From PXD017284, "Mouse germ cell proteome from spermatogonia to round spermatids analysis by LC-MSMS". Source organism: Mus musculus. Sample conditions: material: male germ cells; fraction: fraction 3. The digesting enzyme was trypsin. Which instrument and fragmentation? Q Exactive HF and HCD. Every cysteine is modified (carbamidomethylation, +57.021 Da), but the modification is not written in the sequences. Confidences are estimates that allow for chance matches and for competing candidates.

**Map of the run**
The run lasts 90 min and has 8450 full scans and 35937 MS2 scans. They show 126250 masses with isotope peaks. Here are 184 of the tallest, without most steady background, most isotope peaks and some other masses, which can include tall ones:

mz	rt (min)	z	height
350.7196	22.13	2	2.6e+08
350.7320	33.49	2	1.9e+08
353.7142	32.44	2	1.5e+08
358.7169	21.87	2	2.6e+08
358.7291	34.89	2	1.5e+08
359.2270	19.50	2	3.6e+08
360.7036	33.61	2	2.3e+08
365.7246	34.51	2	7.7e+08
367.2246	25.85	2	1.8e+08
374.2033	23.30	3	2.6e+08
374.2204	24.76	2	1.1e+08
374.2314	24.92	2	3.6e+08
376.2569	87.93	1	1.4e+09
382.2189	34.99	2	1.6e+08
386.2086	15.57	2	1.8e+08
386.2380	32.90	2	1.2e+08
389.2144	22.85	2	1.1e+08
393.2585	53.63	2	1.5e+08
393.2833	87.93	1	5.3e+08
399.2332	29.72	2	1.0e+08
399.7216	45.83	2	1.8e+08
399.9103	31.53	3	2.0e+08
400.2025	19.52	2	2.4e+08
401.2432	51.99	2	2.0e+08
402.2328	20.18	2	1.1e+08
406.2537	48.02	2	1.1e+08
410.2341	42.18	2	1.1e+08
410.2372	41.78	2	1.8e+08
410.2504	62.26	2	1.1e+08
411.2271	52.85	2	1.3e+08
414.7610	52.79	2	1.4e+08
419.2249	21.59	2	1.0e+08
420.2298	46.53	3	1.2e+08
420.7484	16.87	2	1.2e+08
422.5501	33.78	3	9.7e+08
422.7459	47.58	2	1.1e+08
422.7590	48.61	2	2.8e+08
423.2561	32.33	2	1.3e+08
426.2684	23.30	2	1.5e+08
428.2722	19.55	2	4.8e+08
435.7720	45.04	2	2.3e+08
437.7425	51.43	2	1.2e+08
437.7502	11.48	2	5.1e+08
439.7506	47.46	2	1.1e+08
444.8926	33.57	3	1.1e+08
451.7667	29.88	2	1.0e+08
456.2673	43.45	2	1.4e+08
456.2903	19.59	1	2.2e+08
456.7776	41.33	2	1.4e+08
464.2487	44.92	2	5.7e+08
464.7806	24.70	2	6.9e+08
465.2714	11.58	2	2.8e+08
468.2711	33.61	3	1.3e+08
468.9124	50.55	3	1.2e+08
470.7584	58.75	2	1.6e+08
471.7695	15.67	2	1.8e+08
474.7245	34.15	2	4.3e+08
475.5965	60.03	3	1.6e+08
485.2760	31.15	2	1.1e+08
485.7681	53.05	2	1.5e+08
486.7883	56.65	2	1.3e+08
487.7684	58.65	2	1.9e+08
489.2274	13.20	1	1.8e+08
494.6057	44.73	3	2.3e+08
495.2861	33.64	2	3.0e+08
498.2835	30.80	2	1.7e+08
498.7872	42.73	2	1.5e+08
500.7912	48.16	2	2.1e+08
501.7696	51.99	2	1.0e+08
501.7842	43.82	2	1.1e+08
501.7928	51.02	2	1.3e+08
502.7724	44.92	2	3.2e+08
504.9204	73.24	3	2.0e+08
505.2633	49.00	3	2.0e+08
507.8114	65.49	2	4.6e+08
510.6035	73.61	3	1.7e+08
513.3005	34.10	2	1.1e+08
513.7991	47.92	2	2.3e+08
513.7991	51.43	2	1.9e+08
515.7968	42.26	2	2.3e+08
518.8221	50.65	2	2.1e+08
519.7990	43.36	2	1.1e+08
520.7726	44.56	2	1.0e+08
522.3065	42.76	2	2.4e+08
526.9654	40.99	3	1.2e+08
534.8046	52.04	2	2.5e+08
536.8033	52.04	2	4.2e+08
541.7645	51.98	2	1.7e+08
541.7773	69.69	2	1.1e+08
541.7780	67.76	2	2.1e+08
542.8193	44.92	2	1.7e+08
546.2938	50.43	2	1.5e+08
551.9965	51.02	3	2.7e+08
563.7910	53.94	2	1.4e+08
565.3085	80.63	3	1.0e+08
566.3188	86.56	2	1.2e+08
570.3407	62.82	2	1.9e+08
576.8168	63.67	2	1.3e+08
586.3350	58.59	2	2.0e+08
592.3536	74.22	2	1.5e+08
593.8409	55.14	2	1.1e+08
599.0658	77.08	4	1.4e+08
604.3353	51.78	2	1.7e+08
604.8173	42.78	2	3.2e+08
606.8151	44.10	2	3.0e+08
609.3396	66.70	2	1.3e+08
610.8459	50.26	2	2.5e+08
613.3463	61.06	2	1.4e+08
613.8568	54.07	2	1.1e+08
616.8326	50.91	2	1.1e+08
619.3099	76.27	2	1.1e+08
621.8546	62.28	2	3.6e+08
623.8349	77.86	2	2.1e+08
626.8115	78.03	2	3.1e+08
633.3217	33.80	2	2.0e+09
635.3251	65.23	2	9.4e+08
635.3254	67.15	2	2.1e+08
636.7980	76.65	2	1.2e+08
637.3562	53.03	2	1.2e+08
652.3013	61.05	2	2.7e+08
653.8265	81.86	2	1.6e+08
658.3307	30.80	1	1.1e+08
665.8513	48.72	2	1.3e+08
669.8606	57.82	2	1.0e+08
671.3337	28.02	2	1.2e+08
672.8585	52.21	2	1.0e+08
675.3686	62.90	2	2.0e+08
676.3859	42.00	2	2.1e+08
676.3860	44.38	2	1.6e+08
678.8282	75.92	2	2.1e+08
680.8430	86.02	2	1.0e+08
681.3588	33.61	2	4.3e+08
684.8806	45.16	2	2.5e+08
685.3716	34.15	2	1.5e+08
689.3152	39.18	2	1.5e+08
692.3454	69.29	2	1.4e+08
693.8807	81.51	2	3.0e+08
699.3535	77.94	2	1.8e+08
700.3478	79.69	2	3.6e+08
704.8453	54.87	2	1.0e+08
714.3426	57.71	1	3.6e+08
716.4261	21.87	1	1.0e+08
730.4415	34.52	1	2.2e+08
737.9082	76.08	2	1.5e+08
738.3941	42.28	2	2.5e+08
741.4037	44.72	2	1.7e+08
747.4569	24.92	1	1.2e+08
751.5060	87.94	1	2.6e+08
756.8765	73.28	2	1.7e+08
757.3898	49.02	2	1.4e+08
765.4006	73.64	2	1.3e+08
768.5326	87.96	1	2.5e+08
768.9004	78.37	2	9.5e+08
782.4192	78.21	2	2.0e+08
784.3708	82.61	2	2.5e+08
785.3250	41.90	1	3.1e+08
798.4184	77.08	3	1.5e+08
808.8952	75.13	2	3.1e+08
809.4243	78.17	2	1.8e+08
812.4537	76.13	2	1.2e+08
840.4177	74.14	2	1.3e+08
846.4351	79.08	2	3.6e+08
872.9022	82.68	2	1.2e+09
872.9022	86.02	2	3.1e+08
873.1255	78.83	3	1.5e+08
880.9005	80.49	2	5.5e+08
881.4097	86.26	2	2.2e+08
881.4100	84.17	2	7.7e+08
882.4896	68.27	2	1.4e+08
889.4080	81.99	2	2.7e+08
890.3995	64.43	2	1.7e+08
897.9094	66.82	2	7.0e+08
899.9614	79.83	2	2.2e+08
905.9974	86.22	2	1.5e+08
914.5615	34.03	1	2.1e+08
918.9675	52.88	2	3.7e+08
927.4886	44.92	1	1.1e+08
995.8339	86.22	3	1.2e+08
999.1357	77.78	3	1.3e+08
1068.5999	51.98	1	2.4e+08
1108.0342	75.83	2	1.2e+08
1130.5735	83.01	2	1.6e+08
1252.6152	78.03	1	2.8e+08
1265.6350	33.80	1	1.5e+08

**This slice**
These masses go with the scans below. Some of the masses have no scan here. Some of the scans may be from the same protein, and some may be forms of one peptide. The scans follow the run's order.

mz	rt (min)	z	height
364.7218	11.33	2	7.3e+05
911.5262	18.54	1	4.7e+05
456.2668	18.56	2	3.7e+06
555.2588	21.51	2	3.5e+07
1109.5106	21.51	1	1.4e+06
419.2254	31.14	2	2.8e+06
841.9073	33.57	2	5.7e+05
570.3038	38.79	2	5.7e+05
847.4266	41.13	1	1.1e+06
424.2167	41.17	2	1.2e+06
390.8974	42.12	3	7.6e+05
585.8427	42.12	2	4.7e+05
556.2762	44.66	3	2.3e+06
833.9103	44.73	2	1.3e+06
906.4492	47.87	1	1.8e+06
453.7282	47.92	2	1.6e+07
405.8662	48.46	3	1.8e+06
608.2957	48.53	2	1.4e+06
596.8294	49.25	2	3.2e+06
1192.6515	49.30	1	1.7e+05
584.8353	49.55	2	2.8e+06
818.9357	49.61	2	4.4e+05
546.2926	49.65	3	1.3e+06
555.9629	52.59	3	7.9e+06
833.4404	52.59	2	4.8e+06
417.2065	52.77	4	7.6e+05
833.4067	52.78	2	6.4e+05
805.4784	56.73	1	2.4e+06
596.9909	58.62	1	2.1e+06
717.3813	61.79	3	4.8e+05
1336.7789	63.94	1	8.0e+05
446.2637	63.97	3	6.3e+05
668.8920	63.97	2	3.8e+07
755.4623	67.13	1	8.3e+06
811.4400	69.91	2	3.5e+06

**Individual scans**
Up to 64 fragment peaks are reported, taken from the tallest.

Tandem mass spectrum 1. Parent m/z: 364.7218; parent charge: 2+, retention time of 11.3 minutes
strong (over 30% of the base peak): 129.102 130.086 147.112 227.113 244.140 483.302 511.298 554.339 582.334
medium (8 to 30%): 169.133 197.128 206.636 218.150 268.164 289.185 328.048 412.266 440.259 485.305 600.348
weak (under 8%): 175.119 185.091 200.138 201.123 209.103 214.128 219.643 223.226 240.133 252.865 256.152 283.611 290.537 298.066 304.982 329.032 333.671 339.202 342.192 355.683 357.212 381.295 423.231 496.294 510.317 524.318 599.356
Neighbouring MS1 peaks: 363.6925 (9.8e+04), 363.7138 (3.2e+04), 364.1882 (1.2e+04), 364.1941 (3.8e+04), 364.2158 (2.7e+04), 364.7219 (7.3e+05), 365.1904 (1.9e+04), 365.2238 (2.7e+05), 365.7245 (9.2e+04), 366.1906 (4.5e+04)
Identified fragments: y1-H2O (129.102) | b5 (511.298) | y1-NH3 (130.086) | a6 (554.339) | y1 (147.112) | b2-NH3 (227.113) | a5 (483.302) | b6 (582.334) | b2 (244.140) | b4 (440.259) | y2 (218.150) | a4 (412.266) | y5 (485.305) | int PVA (268.164) | y3 (289.185) | int PV-CO (169.133) | int PV (197.128) | y2-NH3 (201.123) | y2-H2O (200.138) | b4-NH3 (423.231) | int PVAA (339.202) | b5^2 (256.152)
Best hit: SRPVAAK [0.98]
Source protein: IQ calmodulin-binding motif-containing protein 1 (Iqcb1, Q8BP00)

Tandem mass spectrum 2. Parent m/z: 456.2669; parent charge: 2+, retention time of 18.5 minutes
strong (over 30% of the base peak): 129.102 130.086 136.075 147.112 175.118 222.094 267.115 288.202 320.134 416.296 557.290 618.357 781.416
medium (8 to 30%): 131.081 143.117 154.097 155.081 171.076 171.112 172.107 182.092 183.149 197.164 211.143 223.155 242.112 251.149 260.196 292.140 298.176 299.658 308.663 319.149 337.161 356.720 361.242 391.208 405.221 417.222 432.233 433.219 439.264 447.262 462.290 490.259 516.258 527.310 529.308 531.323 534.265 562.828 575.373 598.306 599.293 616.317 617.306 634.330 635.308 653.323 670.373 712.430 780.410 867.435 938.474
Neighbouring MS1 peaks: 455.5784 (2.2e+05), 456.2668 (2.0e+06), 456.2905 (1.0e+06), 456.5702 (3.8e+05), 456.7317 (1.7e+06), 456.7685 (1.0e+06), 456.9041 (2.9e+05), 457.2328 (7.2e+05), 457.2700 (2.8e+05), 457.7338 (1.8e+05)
Identified fragments: y1-H2O (129.102) | y1-NH3 (130.086) | y1 (147.112) | b3-NH3 (320.134) | y4 (462.290) | b2-H2O (182.092) | y6^2 (356.720) | y2 (260.196) | b4-NH3 (433.219) | y5 (575.373) | parent-H2O^2 (447.262) | b3-H2O (319.149) | y6 (712.430) | b6-NH3 (635.308) | a2 (172.107) | b3 (337.161) | y3 (361.242) | b5-NH3 (534.265) | b4-H2O (432.233) | b6-H2O (634.330)
Best hit: QAHLTTLK [0.99]
Source protein: IQ calmodulin-binding motif-containing protein 1 (Iqcb1, Q8BP00)
Apparently also in the isolation window: VATSAASGGHGSPLR (3+, m/z 456.57): b2 (171.112) | y1 (175.118) | y2 (288.202) | y5 (529.308) | y8 (780.410) | y9 (867.435) | y10 (938.474)

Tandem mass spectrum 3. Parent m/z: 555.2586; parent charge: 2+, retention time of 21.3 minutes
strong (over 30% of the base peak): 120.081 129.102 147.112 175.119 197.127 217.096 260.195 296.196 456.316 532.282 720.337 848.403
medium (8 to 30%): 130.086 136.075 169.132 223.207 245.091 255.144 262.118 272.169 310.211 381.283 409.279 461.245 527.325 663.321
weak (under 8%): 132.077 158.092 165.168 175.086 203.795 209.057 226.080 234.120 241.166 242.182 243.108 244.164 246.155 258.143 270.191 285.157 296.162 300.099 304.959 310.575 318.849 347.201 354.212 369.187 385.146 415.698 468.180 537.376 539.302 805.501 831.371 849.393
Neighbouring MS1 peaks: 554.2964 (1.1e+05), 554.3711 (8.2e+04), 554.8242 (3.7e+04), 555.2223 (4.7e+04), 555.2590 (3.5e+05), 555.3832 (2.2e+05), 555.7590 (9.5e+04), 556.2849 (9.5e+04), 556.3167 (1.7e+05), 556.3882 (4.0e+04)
Identified fragments: F immonium (120.081) | y7 (720.337) | y5 (532.282) | y1 (175.119) | y8 (848.403) | b2 (262.118) | y4 (461.245) | b2-NH3 (245.091) | y6 (663.321) | y8-NH3 (831.371) | y8-H2O^2 (415.698) | y1-NH3 (158.092) | y2 (246.155) | y3 (347.201) | a2 (234.120)
Best hit: FNQGMANTAR [0.99]
Source protein: Protein disulfide isomerase Creld2 (Creld2, Q9CYA0)

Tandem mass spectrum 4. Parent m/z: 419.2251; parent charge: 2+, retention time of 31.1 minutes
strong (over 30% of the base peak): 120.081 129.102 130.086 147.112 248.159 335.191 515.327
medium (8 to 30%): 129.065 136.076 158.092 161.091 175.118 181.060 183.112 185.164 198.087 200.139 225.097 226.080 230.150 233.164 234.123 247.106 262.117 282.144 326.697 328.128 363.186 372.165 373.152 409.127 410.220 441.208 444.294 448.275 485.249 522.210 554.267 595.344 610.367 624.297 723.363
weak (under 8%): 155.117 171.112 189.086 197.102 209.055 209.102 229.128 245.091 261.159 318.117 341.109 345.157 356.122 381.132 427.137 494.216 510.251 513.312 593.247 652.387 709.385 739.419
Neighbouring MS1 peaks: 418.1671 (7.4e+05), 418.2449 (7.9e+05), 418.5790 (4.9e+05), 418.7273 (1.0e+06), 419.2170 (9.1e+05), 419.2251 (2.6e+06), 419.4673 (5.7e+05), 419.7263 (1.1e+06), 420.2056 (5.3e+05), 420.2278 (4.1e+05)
Identified fragments: F immonium (120.081) | y1-H2O (129.102) | y3 (335.191) | y1 (147.112) | y2 (248.159) | y1-NH3 (130.086) | b2-H2O (225.097) | y4 (448.275) | b3-H2O (372.165) | y5 (595.344) | int NF-CO (234.123) | int NF (262.117) | y2-H2O (230.150) | b2-NH3 (226.080) | int FL-CO (233.164) | b3-NH3 (373.152) | b4-H2O (485.249) | parent-H2O^2 (410.220) | int ST-CO (161.091) | int FL (261.159) | int ST (189.086) | y6 (709.385)
Best hit: QNFLSTK [0.99]
Source protein: Large ribosomal subunit protein uL1m (Mrpl1, Q99N96)

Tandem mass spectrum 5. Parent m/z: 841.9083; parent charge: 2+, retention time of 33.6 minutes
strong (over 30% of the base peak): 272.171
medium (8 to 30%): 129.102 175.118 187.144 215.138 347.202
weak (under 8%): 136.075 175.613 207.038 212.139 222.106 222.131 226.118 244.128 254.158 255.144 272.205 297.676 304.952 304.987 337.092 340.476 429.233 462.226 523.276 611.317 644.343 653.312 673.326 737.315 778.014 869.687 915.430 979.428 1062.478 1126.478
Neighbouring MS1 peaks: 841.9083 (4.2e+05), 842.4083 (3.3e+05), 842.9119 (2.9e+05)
Identified fragments: y3 (347.202) | b2 (215.138) | a2 (187.144) | y1 (175.118) | y9 (979.428) | y7 (737.315) | y10 (1126.478) | y7-CH4SO (673.326) | y4 (462.226) | b4 (429.233)
Best hit: TLVDKFNQGM[Oxidation]AN[Deamidated]TAR [0.99]
Source protein: Protein disulfide isomerase Creld2 (Creld2, Q9CYA0)

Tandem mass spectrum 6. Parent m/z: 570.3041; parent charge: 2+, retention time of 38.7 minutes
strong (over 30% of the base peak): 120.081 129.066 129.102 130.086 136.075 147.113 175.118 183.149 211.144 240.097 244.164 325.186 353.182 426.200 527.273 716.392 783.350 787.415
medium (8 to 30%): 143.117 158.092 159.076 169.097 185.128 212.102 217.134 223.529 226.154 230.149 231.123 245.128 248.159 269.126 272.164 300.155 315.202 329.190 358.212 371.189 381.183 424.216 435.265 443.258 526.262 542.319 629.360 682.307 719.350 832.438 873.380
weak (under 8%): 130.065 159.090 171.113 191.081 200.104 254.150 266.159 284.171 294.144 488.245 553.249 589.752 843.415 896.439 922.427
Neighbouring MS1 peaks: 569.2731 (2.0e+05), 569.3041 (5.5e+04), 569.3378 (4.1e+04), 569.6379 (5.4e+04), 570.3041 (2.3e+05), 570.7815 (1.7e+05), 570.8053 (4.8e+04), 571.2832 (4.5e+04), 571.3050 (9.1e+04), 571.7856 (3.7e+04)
Identified fragments: y1-H2O (129.102) | b3 (353.182) | y2 (244.164) | b2 (240.097) | y1 (147.113) | y7 (716.392) | y1-NH3 (130.086) | a3 (325.186) | y6 (629.360) | y3 (315.202) | a2 (212.102) | b4 (424.216) | y4 (443.258) | y2-H2O (226.154) | b9 (896.439)
Best hit: [Gln->pyro-Glu]-QQLASSVQAPK [0.99]
Source protein: RNA-binding protein 28 (Rbm28, Q8CGC6)

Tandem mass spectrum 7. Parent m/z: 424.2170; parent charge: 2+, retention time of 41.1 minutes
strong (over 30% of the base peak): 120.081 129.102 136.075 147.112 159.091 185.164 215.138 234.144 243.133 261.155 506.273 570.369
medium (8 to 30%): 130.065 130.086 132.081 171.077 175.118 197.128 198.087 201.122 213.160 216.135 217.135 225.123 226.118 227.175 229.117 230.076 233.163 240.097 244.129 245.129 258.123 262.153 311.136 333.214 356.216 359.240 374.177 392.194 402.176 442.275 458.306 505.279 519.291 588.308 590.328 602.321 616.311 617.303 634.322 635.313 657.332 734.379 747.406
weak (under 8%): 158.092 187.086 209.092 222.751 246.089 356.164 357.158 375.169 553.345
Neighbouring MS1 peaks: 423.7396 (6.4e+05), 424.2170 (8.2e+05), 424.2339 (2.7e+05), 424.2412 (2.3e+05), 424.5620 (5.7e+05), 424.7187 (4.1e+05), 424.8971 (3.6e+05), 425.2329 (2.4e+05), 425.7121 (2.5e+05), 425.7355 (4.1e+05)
Identified fragments: y1-H2O (129.102) | W immonium (159.091) | y1 (147.112) | y2 (234.144) | y1-NH3 (130.086) | y3 (333.214) | y7 (734.379) | y4 (519.291) | b3-H2O (240.097) | b2 (171.077) | y5 (590.328) | b4-H2O (311.136) | int GSAW (402.176) | y2-H2O (216.135)
Best hit: [Acetyl]-AGSAWVSK [0.99]
Source protein: Isocitrate dehydrogenase [NAD] subunit alpha, mitochondrial (Idh3a, Q9D6R2)
Apparently also in the isolation window: VLELMNK (2+, m/z 423.74): b2 (213.160) | y2 (261.155) | y3 (392.194) | y4 (505.279) | y5 (634.322) | y6 (747.406)

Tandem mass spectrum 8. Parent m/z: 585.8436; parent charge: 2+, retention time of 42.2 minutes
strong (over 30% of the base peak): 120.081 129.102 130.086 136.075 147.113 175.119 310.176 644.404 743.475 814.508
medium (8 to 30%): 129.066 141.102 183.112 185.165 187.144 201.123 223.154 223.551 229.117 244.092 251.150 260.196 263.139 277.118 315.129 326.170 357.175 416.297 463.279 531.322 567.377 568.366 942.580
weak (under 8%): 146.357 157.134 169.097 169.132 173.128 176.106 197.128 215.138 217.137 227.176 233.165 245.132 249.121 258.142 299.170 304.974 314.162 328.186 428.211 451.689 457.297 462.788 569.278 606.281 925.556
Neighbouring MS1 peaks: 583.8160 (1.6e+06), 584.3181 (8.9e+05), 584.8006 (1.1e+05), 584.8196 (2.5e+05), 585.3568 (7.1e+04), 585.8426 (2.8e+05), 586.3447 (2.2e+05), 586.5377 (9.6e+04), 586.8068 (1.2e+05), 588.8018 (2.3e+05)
Identified fragments: y1 (175.119) | y5 (644.404) | y7 (814.508) | y6 (743.475) | y4 (531.322) | y3 (416.297) | b3 (357.175) | int DQA (315.129) | a2 (201.123) | y8-NH3^2 (463.279) | y8 (942.580) | b2 (229.117) | y8-H2O^2 (462.788) | int VLD (328.186) | int QAV (299.170) | b4 (428.211) | y8-NH3 (925.556)
Best hit: LDQAVLDLKR [0.99]
Source protein: Protein unc-45 homolog A (Unc45a, Q99KD5)

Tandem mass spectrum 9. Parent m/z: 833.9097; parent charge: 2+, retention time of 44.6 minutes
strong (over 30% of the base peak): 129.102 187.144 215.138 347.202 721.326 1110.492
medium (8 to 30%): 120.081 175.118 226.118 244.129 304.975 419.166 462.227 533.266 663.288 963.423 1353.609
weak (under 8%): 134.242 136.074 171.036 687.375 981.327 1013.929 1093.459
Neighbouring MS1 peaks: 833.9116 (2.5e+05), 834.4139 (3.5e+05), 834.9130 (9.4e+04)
Relative to scan 5, this peptide measures about 16.00 Da lighter. Recurring here: that scan's b2, y1, y3 and y4. Moved by the same mass: that scan's y7 to 721.326, y9 to 963.423, y10 to 1110.492.
Identified fragments: y3 (347.202) | a2 (187.144) | b2 (215.138) | y10 (1110.492) | y7 (721.326) | y9 (963.423) | y1 (175.118) | int DK (244.129) | y5 (533.266) | y12 (1353.609) | y4 (462.227) | F immonium (120.081) | b6-NH3 (687.375) | y10-NH3 (1093.459)
Best hit: TLVDKFNQGMAN[Deamidated]TAR [0.99]
Source protein: Protein disulfide isomerase Creld2 (Creld2, Q9CYA0)

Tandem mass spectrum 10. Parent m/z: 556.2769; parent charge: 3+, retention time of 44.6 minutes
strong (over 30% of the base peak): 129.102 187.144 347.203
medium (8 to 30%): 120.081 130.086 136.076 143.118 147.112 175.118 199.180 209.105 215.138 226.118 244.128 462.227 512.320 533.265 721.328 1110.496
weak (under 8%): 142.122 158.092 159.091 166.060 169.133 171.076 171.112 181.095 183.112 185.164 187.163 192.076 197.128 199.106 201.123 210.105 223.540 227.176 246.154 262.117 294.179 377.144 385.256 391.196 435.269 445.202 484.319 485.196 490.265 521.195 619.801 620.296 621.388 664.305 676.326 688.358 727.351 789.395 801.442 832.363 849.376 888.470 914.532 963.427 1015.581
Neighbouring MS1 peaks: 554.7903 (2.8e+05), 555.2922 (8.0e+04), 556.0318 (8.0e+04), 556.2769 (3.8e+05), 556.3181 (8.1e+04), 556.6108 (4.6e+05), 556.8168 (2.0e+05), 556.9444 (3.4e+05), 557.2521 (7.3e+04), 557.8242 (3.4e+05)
The same neutral mass as scan 9, in a different charge state and at about the same time. Recurring here: that scan's b2, y1, y3, y4, y5, y7, y9 and y10.
Identified fragments: a2 (187.144) | y3 (347.203) | b2 (215.138) | F immonium (120.081) | y1 (175.118) | y5 (533.265) | y7 (721.328) | y4 (462.227) | int DK (244.128) | y10 (1110.496) | y9 (963.427) | int VDKF (490.265) | y1-NH3 (158.092) | y8-NH3 (832.363) | y6 (664.305) | b2-H2O (197.128) | y11^2 (619.801) | y4-NH3 (445.202) | y2 (246.154) | int DKF (391.196) | int FN (262.117)
Best hit: TLVDKFNQGMAN[Deamidated]TAR [0.99]
Source protein: Protein disulfide isomerase Creld2 (Creld2, Q9CYA0)

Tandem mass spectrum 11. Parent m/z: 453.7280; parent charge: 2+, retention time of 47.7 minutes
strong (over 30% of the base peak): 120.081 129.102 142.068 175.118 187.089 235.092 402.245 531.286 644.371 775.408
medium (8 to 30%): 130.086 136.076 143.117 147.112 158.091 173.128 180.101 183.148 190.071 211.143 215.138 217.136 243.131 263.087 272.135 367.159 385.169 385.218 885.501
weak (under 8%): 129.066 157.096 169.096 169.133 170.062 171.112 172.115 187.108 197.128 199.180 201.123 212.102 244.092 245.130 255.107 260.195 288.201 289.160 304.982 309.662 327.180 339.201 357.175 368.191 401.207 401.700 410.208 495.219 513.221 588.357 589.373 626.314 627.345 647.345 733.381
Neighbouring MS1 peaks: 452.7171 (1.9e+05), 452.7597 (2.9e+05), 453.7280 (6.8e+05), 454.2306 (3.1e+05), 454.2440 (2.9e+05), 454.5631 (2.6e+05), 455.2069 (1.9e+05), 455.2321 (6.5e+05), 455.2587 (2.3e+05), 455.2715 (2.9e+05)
Identified fragments: y5 (644.371) | a2 (235.092) | y1 (175.118) | y6 (775.408) | y4 (531.286) | y3 (402.245) | b2 (263.087) | y2-NH3 (272.135) | y1-NH3 (158.091) | y3-NH3 (385.218) | y5-NH3 (627.345) | int ELN (357.175) | y2 (289.160)
Best hit: MMLELNR [0.99]
Source protein: IQ calmodulin-binding motif-containing protein 1 (Iqcb1, Q8BP00)

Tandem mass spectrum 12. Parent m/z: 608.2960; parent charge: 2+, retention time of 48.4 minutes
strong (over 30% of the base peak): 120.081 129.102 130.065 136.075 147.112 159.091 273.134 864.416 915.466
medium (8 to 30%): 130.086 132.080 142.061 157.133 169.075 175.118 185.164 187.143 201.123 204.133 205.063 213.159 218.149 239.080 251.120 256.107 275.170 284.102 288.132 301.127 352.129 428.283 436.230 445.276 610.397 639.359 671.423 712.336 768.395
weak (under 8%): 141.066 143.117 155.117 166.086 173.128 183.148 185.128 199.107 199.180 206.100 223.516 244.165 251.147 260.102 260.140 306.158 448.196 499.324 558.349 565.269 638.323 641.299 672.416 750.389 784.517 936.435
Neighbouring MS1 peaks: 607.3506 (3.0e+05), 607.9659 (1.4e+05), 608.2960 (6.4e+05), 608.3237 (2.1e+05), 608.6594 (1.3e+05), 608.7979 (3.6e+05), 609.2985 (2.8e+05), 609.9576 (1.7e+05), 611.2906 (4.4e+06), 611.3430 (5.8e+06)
Identified fragments: a2 (273.134) | F immonium (120.081) | W immonium (159.091) | y9 (915.466) | y1-H2O (129.102) | y1 (147.112) | y7 (639.359) | y5 (445.276) | y1-NH3 (130.086) | y8 (768.395) | y2 (204.133) | int LA-CO (157.133) | b2 (301.127) | y3 (275.170) | b2-NH3 (284.102) | b3 (448.196) | y8-H2O (750.389) | int LA (185.128)
Best hit: NWFEGHGLAGK [0.99]
Source protein: Protein unc-45 homolog A (Unc45a, Q99KD5)

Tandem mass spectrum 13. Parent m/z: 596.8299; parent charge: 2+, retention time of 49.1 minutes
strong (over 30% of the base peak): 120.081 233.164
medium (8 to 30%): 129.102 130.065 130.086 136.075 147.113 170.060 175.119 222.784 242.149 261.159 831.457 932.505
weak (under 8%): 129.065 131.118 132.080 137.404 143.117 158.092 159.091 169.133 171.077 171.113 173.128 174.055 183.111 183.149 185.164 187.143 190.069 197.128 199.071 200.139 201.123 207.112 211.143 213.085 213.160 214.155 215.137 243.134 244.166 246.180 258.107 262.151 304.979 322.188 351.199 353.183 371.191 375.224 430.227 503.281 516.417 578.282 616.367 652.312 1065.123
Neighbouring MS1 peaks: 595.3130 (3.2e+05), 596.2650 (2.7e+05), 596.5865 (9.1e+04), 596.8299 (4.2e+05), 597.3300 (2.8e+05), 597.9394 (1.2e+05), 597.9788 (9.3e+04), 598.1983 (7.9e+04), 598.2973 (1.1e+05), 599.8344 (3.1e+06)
Identified fragments: F immonium (120.081) | a2 (233.164) | y1-H2O (129.102) | y8 (932.505) | y1 (147.113) | y1-NH3 (130.086) | b2 (261.159) | y7 (831.457) | int QL (242.149) | y5 (616.367) | y4 (503.281) | int LT (215.137) | y2 (246.180) | int QE (258.107) | int LQE (371.191) | y3 (375.224) | int LT-H2O (197.128) | int LT-CO (187.143) | int QL-CO (214.155) | int LTSQ (430.227) | int LQE-H2O (353.183)
Best hit: FLTSQLQEVK [0.99]
Source protein: Golgin subfamily A member 1 (Golga1, Q9CW79)

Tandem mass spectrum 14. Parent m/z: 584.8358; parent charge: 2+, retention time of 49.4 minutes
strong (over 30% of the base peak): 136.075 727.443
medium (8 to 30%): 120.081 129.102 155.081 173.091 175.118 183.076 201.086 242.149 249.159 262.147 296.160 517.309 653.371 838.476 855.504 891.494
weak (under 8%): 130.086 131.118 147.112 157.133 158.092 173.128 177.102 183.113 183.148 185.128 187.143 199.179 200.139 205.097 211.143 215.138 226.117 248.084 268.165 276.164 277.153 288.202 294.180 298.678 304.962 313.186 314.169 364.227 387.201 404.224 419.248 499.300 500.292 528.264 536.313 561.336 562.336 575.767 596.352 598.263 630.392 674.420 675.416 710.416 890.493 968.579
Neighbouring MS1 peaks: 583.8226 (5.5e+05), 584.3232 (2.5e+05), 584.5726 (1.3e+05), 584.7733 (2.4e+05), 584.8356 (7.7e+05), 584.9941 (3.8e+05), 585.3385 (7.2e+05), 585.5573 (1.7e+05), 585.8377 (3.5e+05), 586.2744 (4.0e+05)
Identified fragments: y6 (727.443) | b2 (201.086) | y1 (175.118) | a2 (173.091) | int LQ (242.149) | y7 (855.504) | b3-H2O (296.160) | y4 (517.309) | y7-NH3 (838.476) | b2-H2O (183.076) | int PL (211.143) | y3 (404.224) | b3 (314.169) | int PL-CO (183.148) | y4-H2O (499.300) | y5 (630.392) | y7-H2O^2 (419.248) | y6-NH3 (710.416) | int ALQ (313.186) | int AL-CO (157.133) | y1-NH3 (158.092) | y6^2 (364.227) | int LT-CO (187.143) | int AL (185.128) | int LT (215.138) | y8 (968.579) | int QP (226.117) | y3-NH3 (387.201)
Best hit: EALQPLLTQR [0.99]
Source protein: Dedicator of cytokinesis protein 6 (Dock6, Q8VDR9)

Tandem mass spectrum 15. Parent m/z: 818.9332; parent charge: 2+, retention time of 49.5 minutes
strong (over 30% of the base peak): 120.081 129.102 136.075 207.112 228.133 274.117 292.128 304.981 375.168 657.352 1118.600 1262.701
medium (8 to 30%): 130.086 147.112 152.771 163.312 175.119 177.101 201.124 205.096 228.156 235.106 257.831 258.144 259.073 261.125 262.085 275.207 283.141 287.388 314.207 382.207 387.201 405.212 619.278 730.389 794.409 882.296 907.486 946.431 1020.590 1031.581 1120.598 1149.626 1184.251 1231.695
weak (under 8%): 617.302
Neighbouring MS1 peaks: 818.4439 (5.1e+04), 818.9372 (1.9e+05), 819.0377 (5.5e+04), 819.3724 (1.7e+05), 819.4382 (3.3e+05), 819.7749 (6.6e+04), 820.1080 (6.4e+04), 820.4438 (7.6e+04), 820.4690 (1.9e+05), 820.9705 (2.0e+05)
Identified fragments: y6 (657.352) | y1-H2O (129.102) | b2 (228.133) | b3 (375.168) | y11 (1262.701) | y1 (147.112) | y10 (1149.626) | y1-NH3 (130.086) | b6 (730.389) | y2-H2O (258.144) | y7 (794.409) | int PGQV (382.207) | y8 (907.486) | y9 (1020.590) | int PGQ (283.141) | b5 (617.302)
Best hit: LNM[Oxidation]LEIIHPGQVEK [0.99]
Source protein: IQ calmodulin-binding motif-containing protein 1 (Iqcb1, Q8BP00)

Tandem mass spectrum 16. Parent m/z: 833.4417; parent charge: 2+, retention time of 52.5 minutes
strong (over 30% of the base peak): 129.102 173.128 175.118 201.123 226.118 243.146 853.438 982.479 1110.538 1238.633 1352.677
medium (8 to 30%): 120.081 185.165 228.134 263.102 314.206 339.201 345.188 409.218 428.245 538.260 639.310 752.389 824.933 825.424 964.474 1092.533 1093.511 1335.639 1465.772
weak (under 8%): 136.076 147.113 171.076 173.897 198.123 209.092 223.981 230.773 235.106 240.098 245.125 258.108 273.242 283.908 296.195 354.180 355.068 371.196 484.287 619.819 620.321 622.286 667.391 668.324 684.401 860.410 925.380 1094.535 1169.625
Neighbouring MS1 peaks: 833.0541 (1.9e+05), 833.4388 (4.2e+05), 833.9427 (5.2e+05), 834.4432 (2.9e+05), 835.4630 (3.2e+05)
Identified fragments: y9 (1110.538) | b2 (201.123) | a2 (173.128) | y8 (982.479) | y7 (853.438) | y11 (1352.677) | y1 (175.118) | int NK (243.146) | y10 (1238.633) | parent-NH3^2 (824.933) | y3 (409.218) | y5 (639.310) | b3 (314.206) | y9-NH3 (1093.511) | y6 (752.389) | y9-H2O (1092.533) | int LN (228.134) | y11-NH3 (1335.639) | y8-H2O (964.474) | y4 (538.260) | F immonium (120.081) | b4 (428.245) | b6 (684.401) | y11-NH3^2 (668.324) | y10^2 isotope (620.321) | y10^2 (619.819) | y2-NH3 (245.125) | int QE-H2O (240.098) | int LNKQ (484.287) | y5-NH3 (622.286) | int QE (258.108) | int FS (235.106) | b3-H2O (296.195)
Best hit: SLLNKQETLTEFSR [0.99]
Source protein: IQ calmodulin-binding motif-containing protein 1 (Iqcb1, Q8BP00)

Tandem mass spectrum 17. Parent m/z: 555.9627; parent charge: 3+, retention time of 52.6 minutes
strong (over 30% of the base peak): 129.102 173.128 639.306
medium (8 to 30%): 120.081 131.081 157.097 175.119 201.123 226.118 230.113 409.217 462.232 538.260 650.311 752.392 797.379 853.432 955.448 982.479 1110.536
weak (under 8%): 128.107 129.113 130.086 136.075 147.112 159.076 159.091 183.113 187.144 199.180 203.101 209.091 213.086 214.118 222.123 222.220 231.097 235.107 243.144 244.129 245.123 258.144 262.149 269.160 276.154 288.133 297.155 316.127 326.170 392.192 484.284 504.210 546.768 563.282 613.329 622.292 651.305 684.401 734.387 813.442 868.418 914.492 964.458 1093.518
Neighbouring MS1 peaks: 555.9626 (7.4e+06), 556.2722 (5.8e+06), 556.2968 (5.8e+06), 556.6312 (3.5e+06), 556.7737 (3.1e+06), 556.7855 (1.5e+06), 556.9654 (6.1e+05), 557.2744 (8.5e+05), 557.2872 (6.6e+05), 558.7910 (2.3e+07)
Same neutral mass as scan 16, in a different charge state and at about the same time. Recurring here: that scan's y1, y3, y4, y5, y6, y7, y8 and y9.
Identified fragments: a2 (173.128) | y5 (639.306) | b2 (201.123) | y3 (409.217) | y4 (538.260) | F immonium (120.081) | y6 (752.392) | y8 (982.479) | y9 (1110.536) | y7 (853.432) | y1 (175.119) | int ET (231.097) | int NK (243.144) | y2-NH3 (245.123) | y2 (262.149) | y3-NH3 (392.192) | int ET-H2O (213.086) | int LNKQ (484.284) | int ET-CO (203.101) | y9-NH3 (1093.518) | b2-H2O (183.113) | b8 (914.492) | int FS (235.107) | b7 (813.442) | y9-H2O^2 (546.768) | b6 (684.401) | R immonium (129.113) | y6-H2O (734.387)
Best hit: SLLNKQETLTEFSR [0.99]
Source protein: IQ calmodulin-binding motif-containing protein 1 (Iqcb1, Q8BP00)

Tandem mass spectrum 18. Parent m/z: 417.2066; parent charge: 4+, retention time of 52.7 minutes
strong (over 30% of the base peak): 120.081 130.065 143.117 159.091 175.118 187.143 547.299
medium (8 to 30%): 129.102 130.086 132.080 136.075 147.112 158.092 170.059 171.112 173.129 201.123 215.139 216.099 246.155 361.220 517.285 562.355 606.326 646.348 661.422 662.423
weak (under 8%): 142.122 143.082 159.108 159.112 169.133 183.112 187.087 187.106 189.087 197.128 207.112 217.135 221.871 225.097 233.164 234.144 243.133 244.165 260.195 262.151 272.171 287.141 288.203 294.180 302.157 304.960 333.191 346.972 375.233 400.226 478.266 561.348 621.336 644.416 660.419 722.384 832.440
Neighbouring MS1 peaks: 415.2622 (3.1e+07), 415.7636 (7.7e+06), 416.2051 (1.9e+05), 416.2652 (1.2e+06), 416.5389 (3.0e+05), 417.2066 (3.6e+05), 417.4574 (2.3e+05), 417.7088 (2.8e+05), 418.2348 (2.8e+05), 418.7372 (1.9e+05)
Identified fragments: W immonium (159.091) | y1 (175.118) | y4 (547.299) | a2 (187.143) | y3 (361.220) | b2 (215.139) | y1-NH3 (158.092) | b2-H2O (197.128) | y6 (832.440)
Best hit: TLEEHSHWVWSVR [0.90]
Source protein: EARP and GARP complex-interacting protein 1 (Eipr1, Q8K0G5)

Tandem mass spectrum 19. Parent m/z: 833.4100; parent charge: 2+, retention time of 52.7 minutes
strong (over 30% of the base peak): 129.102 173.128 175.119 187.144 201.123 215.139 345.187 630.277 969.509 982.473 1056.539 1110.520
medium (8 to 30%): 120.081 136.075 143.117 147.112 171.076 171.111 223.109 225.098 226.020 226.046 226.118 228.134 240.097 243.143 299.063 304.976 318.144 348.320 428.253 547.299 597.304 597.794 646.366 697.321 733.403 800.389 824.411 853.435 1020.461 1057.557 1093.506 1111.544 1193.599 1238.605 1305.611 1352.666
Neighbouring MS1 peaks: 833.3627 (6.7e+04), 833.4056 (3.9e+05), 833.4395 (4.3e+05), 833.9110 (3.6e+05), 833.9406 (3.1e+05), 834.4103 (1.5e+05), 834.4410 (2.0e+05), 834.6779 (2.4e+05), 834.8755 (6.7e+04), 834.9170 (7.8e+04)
The same neutral mass as scan 18, at another charge and at about the same time. The peaks in common include that scan's b2, y1 and y4.
Identified fragments: a2 (187.144) | y7 (969.509) | y8 (1056.539) | y1 (175.119) | b2 (215.139) | y9 (1193.599) | y4 (547.299) | y9^2 (597.304) | y5 (646.366) | b6 (697.321) | b8 (1020.461) | b10 (1305.611) | parent-H2O^2 (824.411)
Best hit: TLEEHSHWVWSVR [0.99]
Source protein: EARP and GARP complex-interacting protein 1 (Eipr1, Q8K0G5)

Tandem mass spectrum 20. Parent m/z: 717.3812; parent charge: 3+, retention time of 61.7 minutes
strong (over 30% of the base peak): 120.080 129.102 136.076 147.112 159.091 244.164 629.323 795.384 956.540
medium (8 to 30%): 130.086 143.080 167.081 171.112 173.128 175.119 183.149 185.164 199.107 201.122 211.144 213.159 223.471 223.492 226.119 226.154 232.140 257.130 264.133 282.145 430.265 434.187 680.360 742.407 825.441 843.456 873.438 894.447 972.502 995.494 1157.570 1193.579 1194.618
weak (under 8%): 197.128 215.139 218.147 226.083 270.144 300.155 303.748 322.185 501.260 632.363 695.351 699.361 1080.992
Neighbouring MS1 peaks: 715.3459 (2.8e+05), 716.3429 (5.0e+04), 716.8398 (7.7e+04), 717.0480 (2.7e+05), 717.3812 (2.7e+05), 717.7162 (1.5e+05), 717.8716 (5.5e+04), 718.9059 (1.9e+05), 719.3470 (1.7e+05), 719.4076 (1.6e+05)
Identified fragments: y1-H2O (129.102) | y2 (244.164) | y1 (147.112) | b9 (956.540) | b6 (629.323) | Y immonium (136.076) | y7 (795.384) | b8-H2O (825.441) | int PT-CO (171.112) | b8 (843.456) | int LS (201.122) | y1-NH3 (130.086) | y16-H2O^2 (873.438) | y9 (995.494) | int LS-CO (173.128) | int PTT-H2O (282.145) | int LP (211.144) | y2-H2O (226.154) | int PT (199.107) | y8 (894.447) | y4 (430.265) | int LP-CO (183.149) | y6 (680.360) | b7 (742.407) | int PTT (300.155) | int VP (197.128) | int IT (215.139) | b5 (501.260)
Best hit: KLSGDQITLPTTVDYSSVPK via the M+1 peak [0.99]
Source protein: Receptor-binding cancer antigen expressed on SiSo cells (Ebag9, Q9D0V7)

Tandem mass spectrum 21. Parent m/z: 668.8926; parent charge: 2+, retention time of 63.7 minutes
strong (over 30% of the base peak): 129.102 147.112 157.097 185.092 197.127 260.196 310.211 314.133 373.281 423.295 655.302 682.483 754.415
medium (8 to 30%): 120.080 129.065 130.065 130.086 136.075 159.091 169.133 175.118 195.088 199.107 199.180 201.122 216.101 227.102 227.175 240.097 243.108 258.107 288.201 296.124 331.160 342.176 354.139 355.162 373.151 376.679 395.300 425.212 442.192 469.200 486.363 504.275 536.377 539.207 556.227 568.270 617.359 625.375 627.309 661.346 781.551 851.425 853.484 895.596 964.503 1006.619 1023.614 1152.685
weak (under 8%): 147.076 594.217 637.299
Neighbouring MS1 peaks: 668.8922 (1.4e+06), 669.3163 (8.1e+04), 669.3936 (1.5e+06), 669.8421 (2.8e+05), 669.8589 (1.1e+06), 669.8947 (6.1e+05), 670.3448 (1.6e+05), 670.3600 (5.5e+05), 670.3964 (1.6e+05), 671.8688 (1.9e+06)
Identified fragments: y6 (682.483) | a2 (157.097) | b2 (185.092) | y1 (147.112) | int PVI (310.211) | int PVIL (423.295) | y1-H2O (129.102) | y2 (260.196) | y3 (373.281) | b3 (314.133) | int VP (197.127) | b6 (655.302) | y1-NH3 (130.086) | int PE (227.102) | int PEQ (355.162) | y8 (895.596) | int EQ-H2O (240.097) | y4 (486.363) | b3-H2O (296.124) | int PE-CO (199.107) | b8 (851.425) | int VP-CO (169.133) | int PVILL (536.377) | int PEQNV (568.270) | y10 (1152.685) | int PEQN (469.200) | y9-NH3 (1006.619) | y7 (781.551) | b4 (442.192) | a6 (627.309) | int QN (243.108) | b5-NH3 (539.207) | int EQ (258.107) | b9 (964.503) | int QNV (342.176) | int IL (227.175) | int IL-CO (199.180) | y11^2 (625.375)
Best hit: SPEQNVPVILLK [0.99]
Source protein: IQ calmodulin-binding motif-containing protein 1 (Iqcb1, Q8BP00)

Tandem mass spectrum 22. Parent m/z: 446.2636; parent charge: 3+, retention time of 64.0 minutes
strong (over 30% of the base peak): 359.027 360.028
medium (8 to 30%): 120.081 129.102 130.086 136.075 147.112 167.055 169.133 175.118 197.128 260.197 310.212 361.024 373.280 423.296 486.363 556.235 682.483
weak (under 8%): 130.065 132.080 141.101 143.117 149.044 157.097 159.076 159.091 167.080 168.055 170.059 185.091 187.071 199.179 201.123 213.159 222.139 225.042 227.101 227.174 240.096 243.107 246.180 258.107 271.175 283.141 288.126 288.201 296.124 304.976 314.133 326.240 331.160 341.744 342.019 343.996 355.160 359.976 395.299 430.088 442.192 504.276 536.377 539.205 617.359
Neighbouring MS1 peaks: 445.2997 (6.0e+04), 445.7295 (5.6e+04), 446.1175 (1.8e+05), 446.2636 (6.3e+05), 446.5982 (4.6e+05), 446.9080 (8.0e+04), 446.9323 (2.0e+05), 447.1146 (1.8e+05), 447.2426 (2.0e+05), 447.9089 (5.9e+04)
Same neutral mass as scan 21, in a different charge state and at about the same time. Shared peaks include that scan's b2, b3, b4, y1, y2, y3, y4 and y6.
Identified fragments: y6 (682.483) | y1 (147.112) | b5 (556.235) | y1-H2O (129.102) | y1-NH3 (130.086) | y2 (260.197) | y4 (486.363) | y3 (373.280) | b4 (442.192) | b2 (185.091) | a2 (157.097) | b3 (314.133) | b5-NH3 (539.205) | b3-H2O (296.124) | y6^2 (341.744) | b2-H2O (167.080)
Best hit: SPEQNVPVILLK [0.99]
Source protein: IQ calmodulin-binding motif-containing protein 1 (Iqcb1, Q8BP00)

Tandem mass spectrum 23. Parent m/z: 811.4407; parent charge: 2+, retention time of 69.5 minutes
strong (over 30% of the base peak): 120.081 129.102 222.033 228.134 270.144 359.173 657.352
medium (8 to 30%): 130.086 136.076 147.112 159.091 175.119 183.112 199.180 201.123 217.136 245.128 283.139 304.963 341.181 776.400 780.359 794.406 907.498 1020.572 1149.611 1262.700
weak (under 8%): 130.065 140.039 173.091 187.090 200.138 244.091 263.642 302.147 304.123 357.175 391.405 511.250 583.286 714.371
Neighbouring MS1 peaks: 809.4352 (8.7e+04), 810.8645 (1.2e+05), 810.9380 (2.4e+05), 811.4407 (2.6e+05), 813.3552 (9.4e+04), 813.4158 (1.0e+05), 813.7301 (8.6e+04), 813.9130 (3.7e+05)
Identified fragments: b2 (228.134) | y6 (657.352) | b3 (359.173) | y1-H2O (129.102) | y7 (794.406) | y1 (147.112) | int PGQ (283.139) | y8 (907.498) | y10 (1149.611) | int ML (245.128) | y11 (1262.700) | y7-H2O (776.400) | y9 (1020.572) | int ML-CO (217.136) | y1-NH3 (130.086) | int QVE (357.175) | b6 (714.371) | a2 (200.138) | b5-H2O (583.286) | int PGQVE (511.250)
Best hit: LNMLEIIHPGQVEK via the M+1 peak [0.99]
Source protein: IQ calmodulin-binding motif-containing protein 1 (Iqcb1, Q8BP00)

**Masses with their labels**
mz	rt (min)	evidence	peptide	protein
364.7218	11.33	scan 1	SRPVAAK	Iqcb1
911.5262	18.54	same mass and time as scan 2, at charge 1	QAHLTTLK	Iqcb1
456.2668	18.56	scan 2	QAHLTTLK	Iqcb1
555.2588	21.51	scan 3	FNQGMANTAR	Creld2
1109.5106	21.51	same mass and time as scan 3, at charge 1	FNQGMANTAR	Creld2
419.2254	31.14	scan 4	QNFLSTK	Mrpl1
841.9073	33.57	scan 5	TLVDKFNQGM[Oxidation]AN[Deamidated]TAR	Creld2
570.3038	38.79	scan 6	[Gln->pyro-Glu]-QQLASSVQAPK	Rbm28
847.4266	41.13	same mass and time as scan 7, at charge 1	[Acetyl]-AGSAWVSK	Idh3a
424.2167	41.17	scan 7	[Acetyl]-AGSAWVSK	Idh3a
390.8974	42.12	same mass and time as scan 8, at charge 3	LDQAVLDLKR	Unc45a
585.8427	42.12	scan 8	LDQAVLDLKR	Unc45a
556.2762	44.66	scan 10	TLVDKFNQGMAN[Deamidated]TAR	Creld2
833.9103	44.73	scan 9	TLVDKFNQGMAN[Deamidated]TAR	Creld2
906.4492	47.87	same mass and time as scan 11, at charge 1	MMLELNR	Iqcb1
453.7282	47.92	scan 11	MMLELNR	Iqcb1
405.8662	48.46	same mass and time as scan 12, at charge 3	NWFEGHGLAGK	Unc45a
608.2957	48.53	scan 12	NWFEGHGLAGK	Unc45a
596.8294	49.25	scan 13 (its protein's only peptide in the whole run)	FLTSQLQEVK	Golga1 (rests on one peptide)
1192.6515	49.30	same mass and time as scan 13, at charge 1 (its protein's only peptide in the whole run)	FLTSQLQEVK	Golga1 (rests on one peptide)
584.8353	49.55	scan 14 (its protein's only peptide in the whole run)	EALQPLLTQR	Dock6 (rests on one peptide)
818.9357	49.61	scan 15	LNM[Oxidation]LEIIHPGQVEK	Iqcb1
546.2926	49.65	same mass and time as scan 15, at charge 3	LNM[Oxidation]LEIIHPGQVEK	Iqcb1
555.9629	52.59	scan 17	SLLNKQETLTEFSR	Iqcb1
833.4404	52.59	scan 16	SLLNKQETLTEFSR	Iqcb1
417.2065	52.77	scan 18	TLEEHSHWVWSVR	Eipr1
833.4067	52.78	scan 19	TLEEHSHWVWSVR	Eipr1
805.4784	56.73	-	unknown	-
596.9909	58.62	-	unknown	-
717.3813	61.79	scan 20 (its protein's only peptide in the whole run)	KLSGDQITLPTTVDYSSVPK via the M+1 peak	Ebag9 (rests on one peptide)
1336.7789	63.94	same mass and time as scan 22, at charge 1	SPEQNVPVILLK	Iqcb1
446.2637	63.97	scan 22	SPEQNVPVILLK	Iqcb1
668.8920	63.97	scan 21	SPEQNVPVILLK	Iqcb1
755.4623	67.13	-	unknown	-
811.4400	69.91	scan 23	LNMLEIIHPGQVEK via the M+1 peak	Iqcb1

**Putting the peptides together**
- Scans 1, 2, 11, 15, 16, 17, 21, 22 and 23: 6 peptides of IQ calmodulin-binding motif-containing protein 1 (Iqcb1, Q8BP00). These scans cover residues 20-31, 259-272, 335-341, 368-381, 542-548 and 551-558 of its 598 residues.
- Scans 3, 5, 9 and 10: 2 peptides of Protein disulfide isomerase Creld2 (Creld2, Q9CYA0). These scans cover residues 34-48 of its 350 residues.
- Scans 8 and 12: 2 peptides of Protein unc-45 homolog A (Unc45a, Q99KD5). These scans cover residues 108-117 and 401-411 of its 944 residues.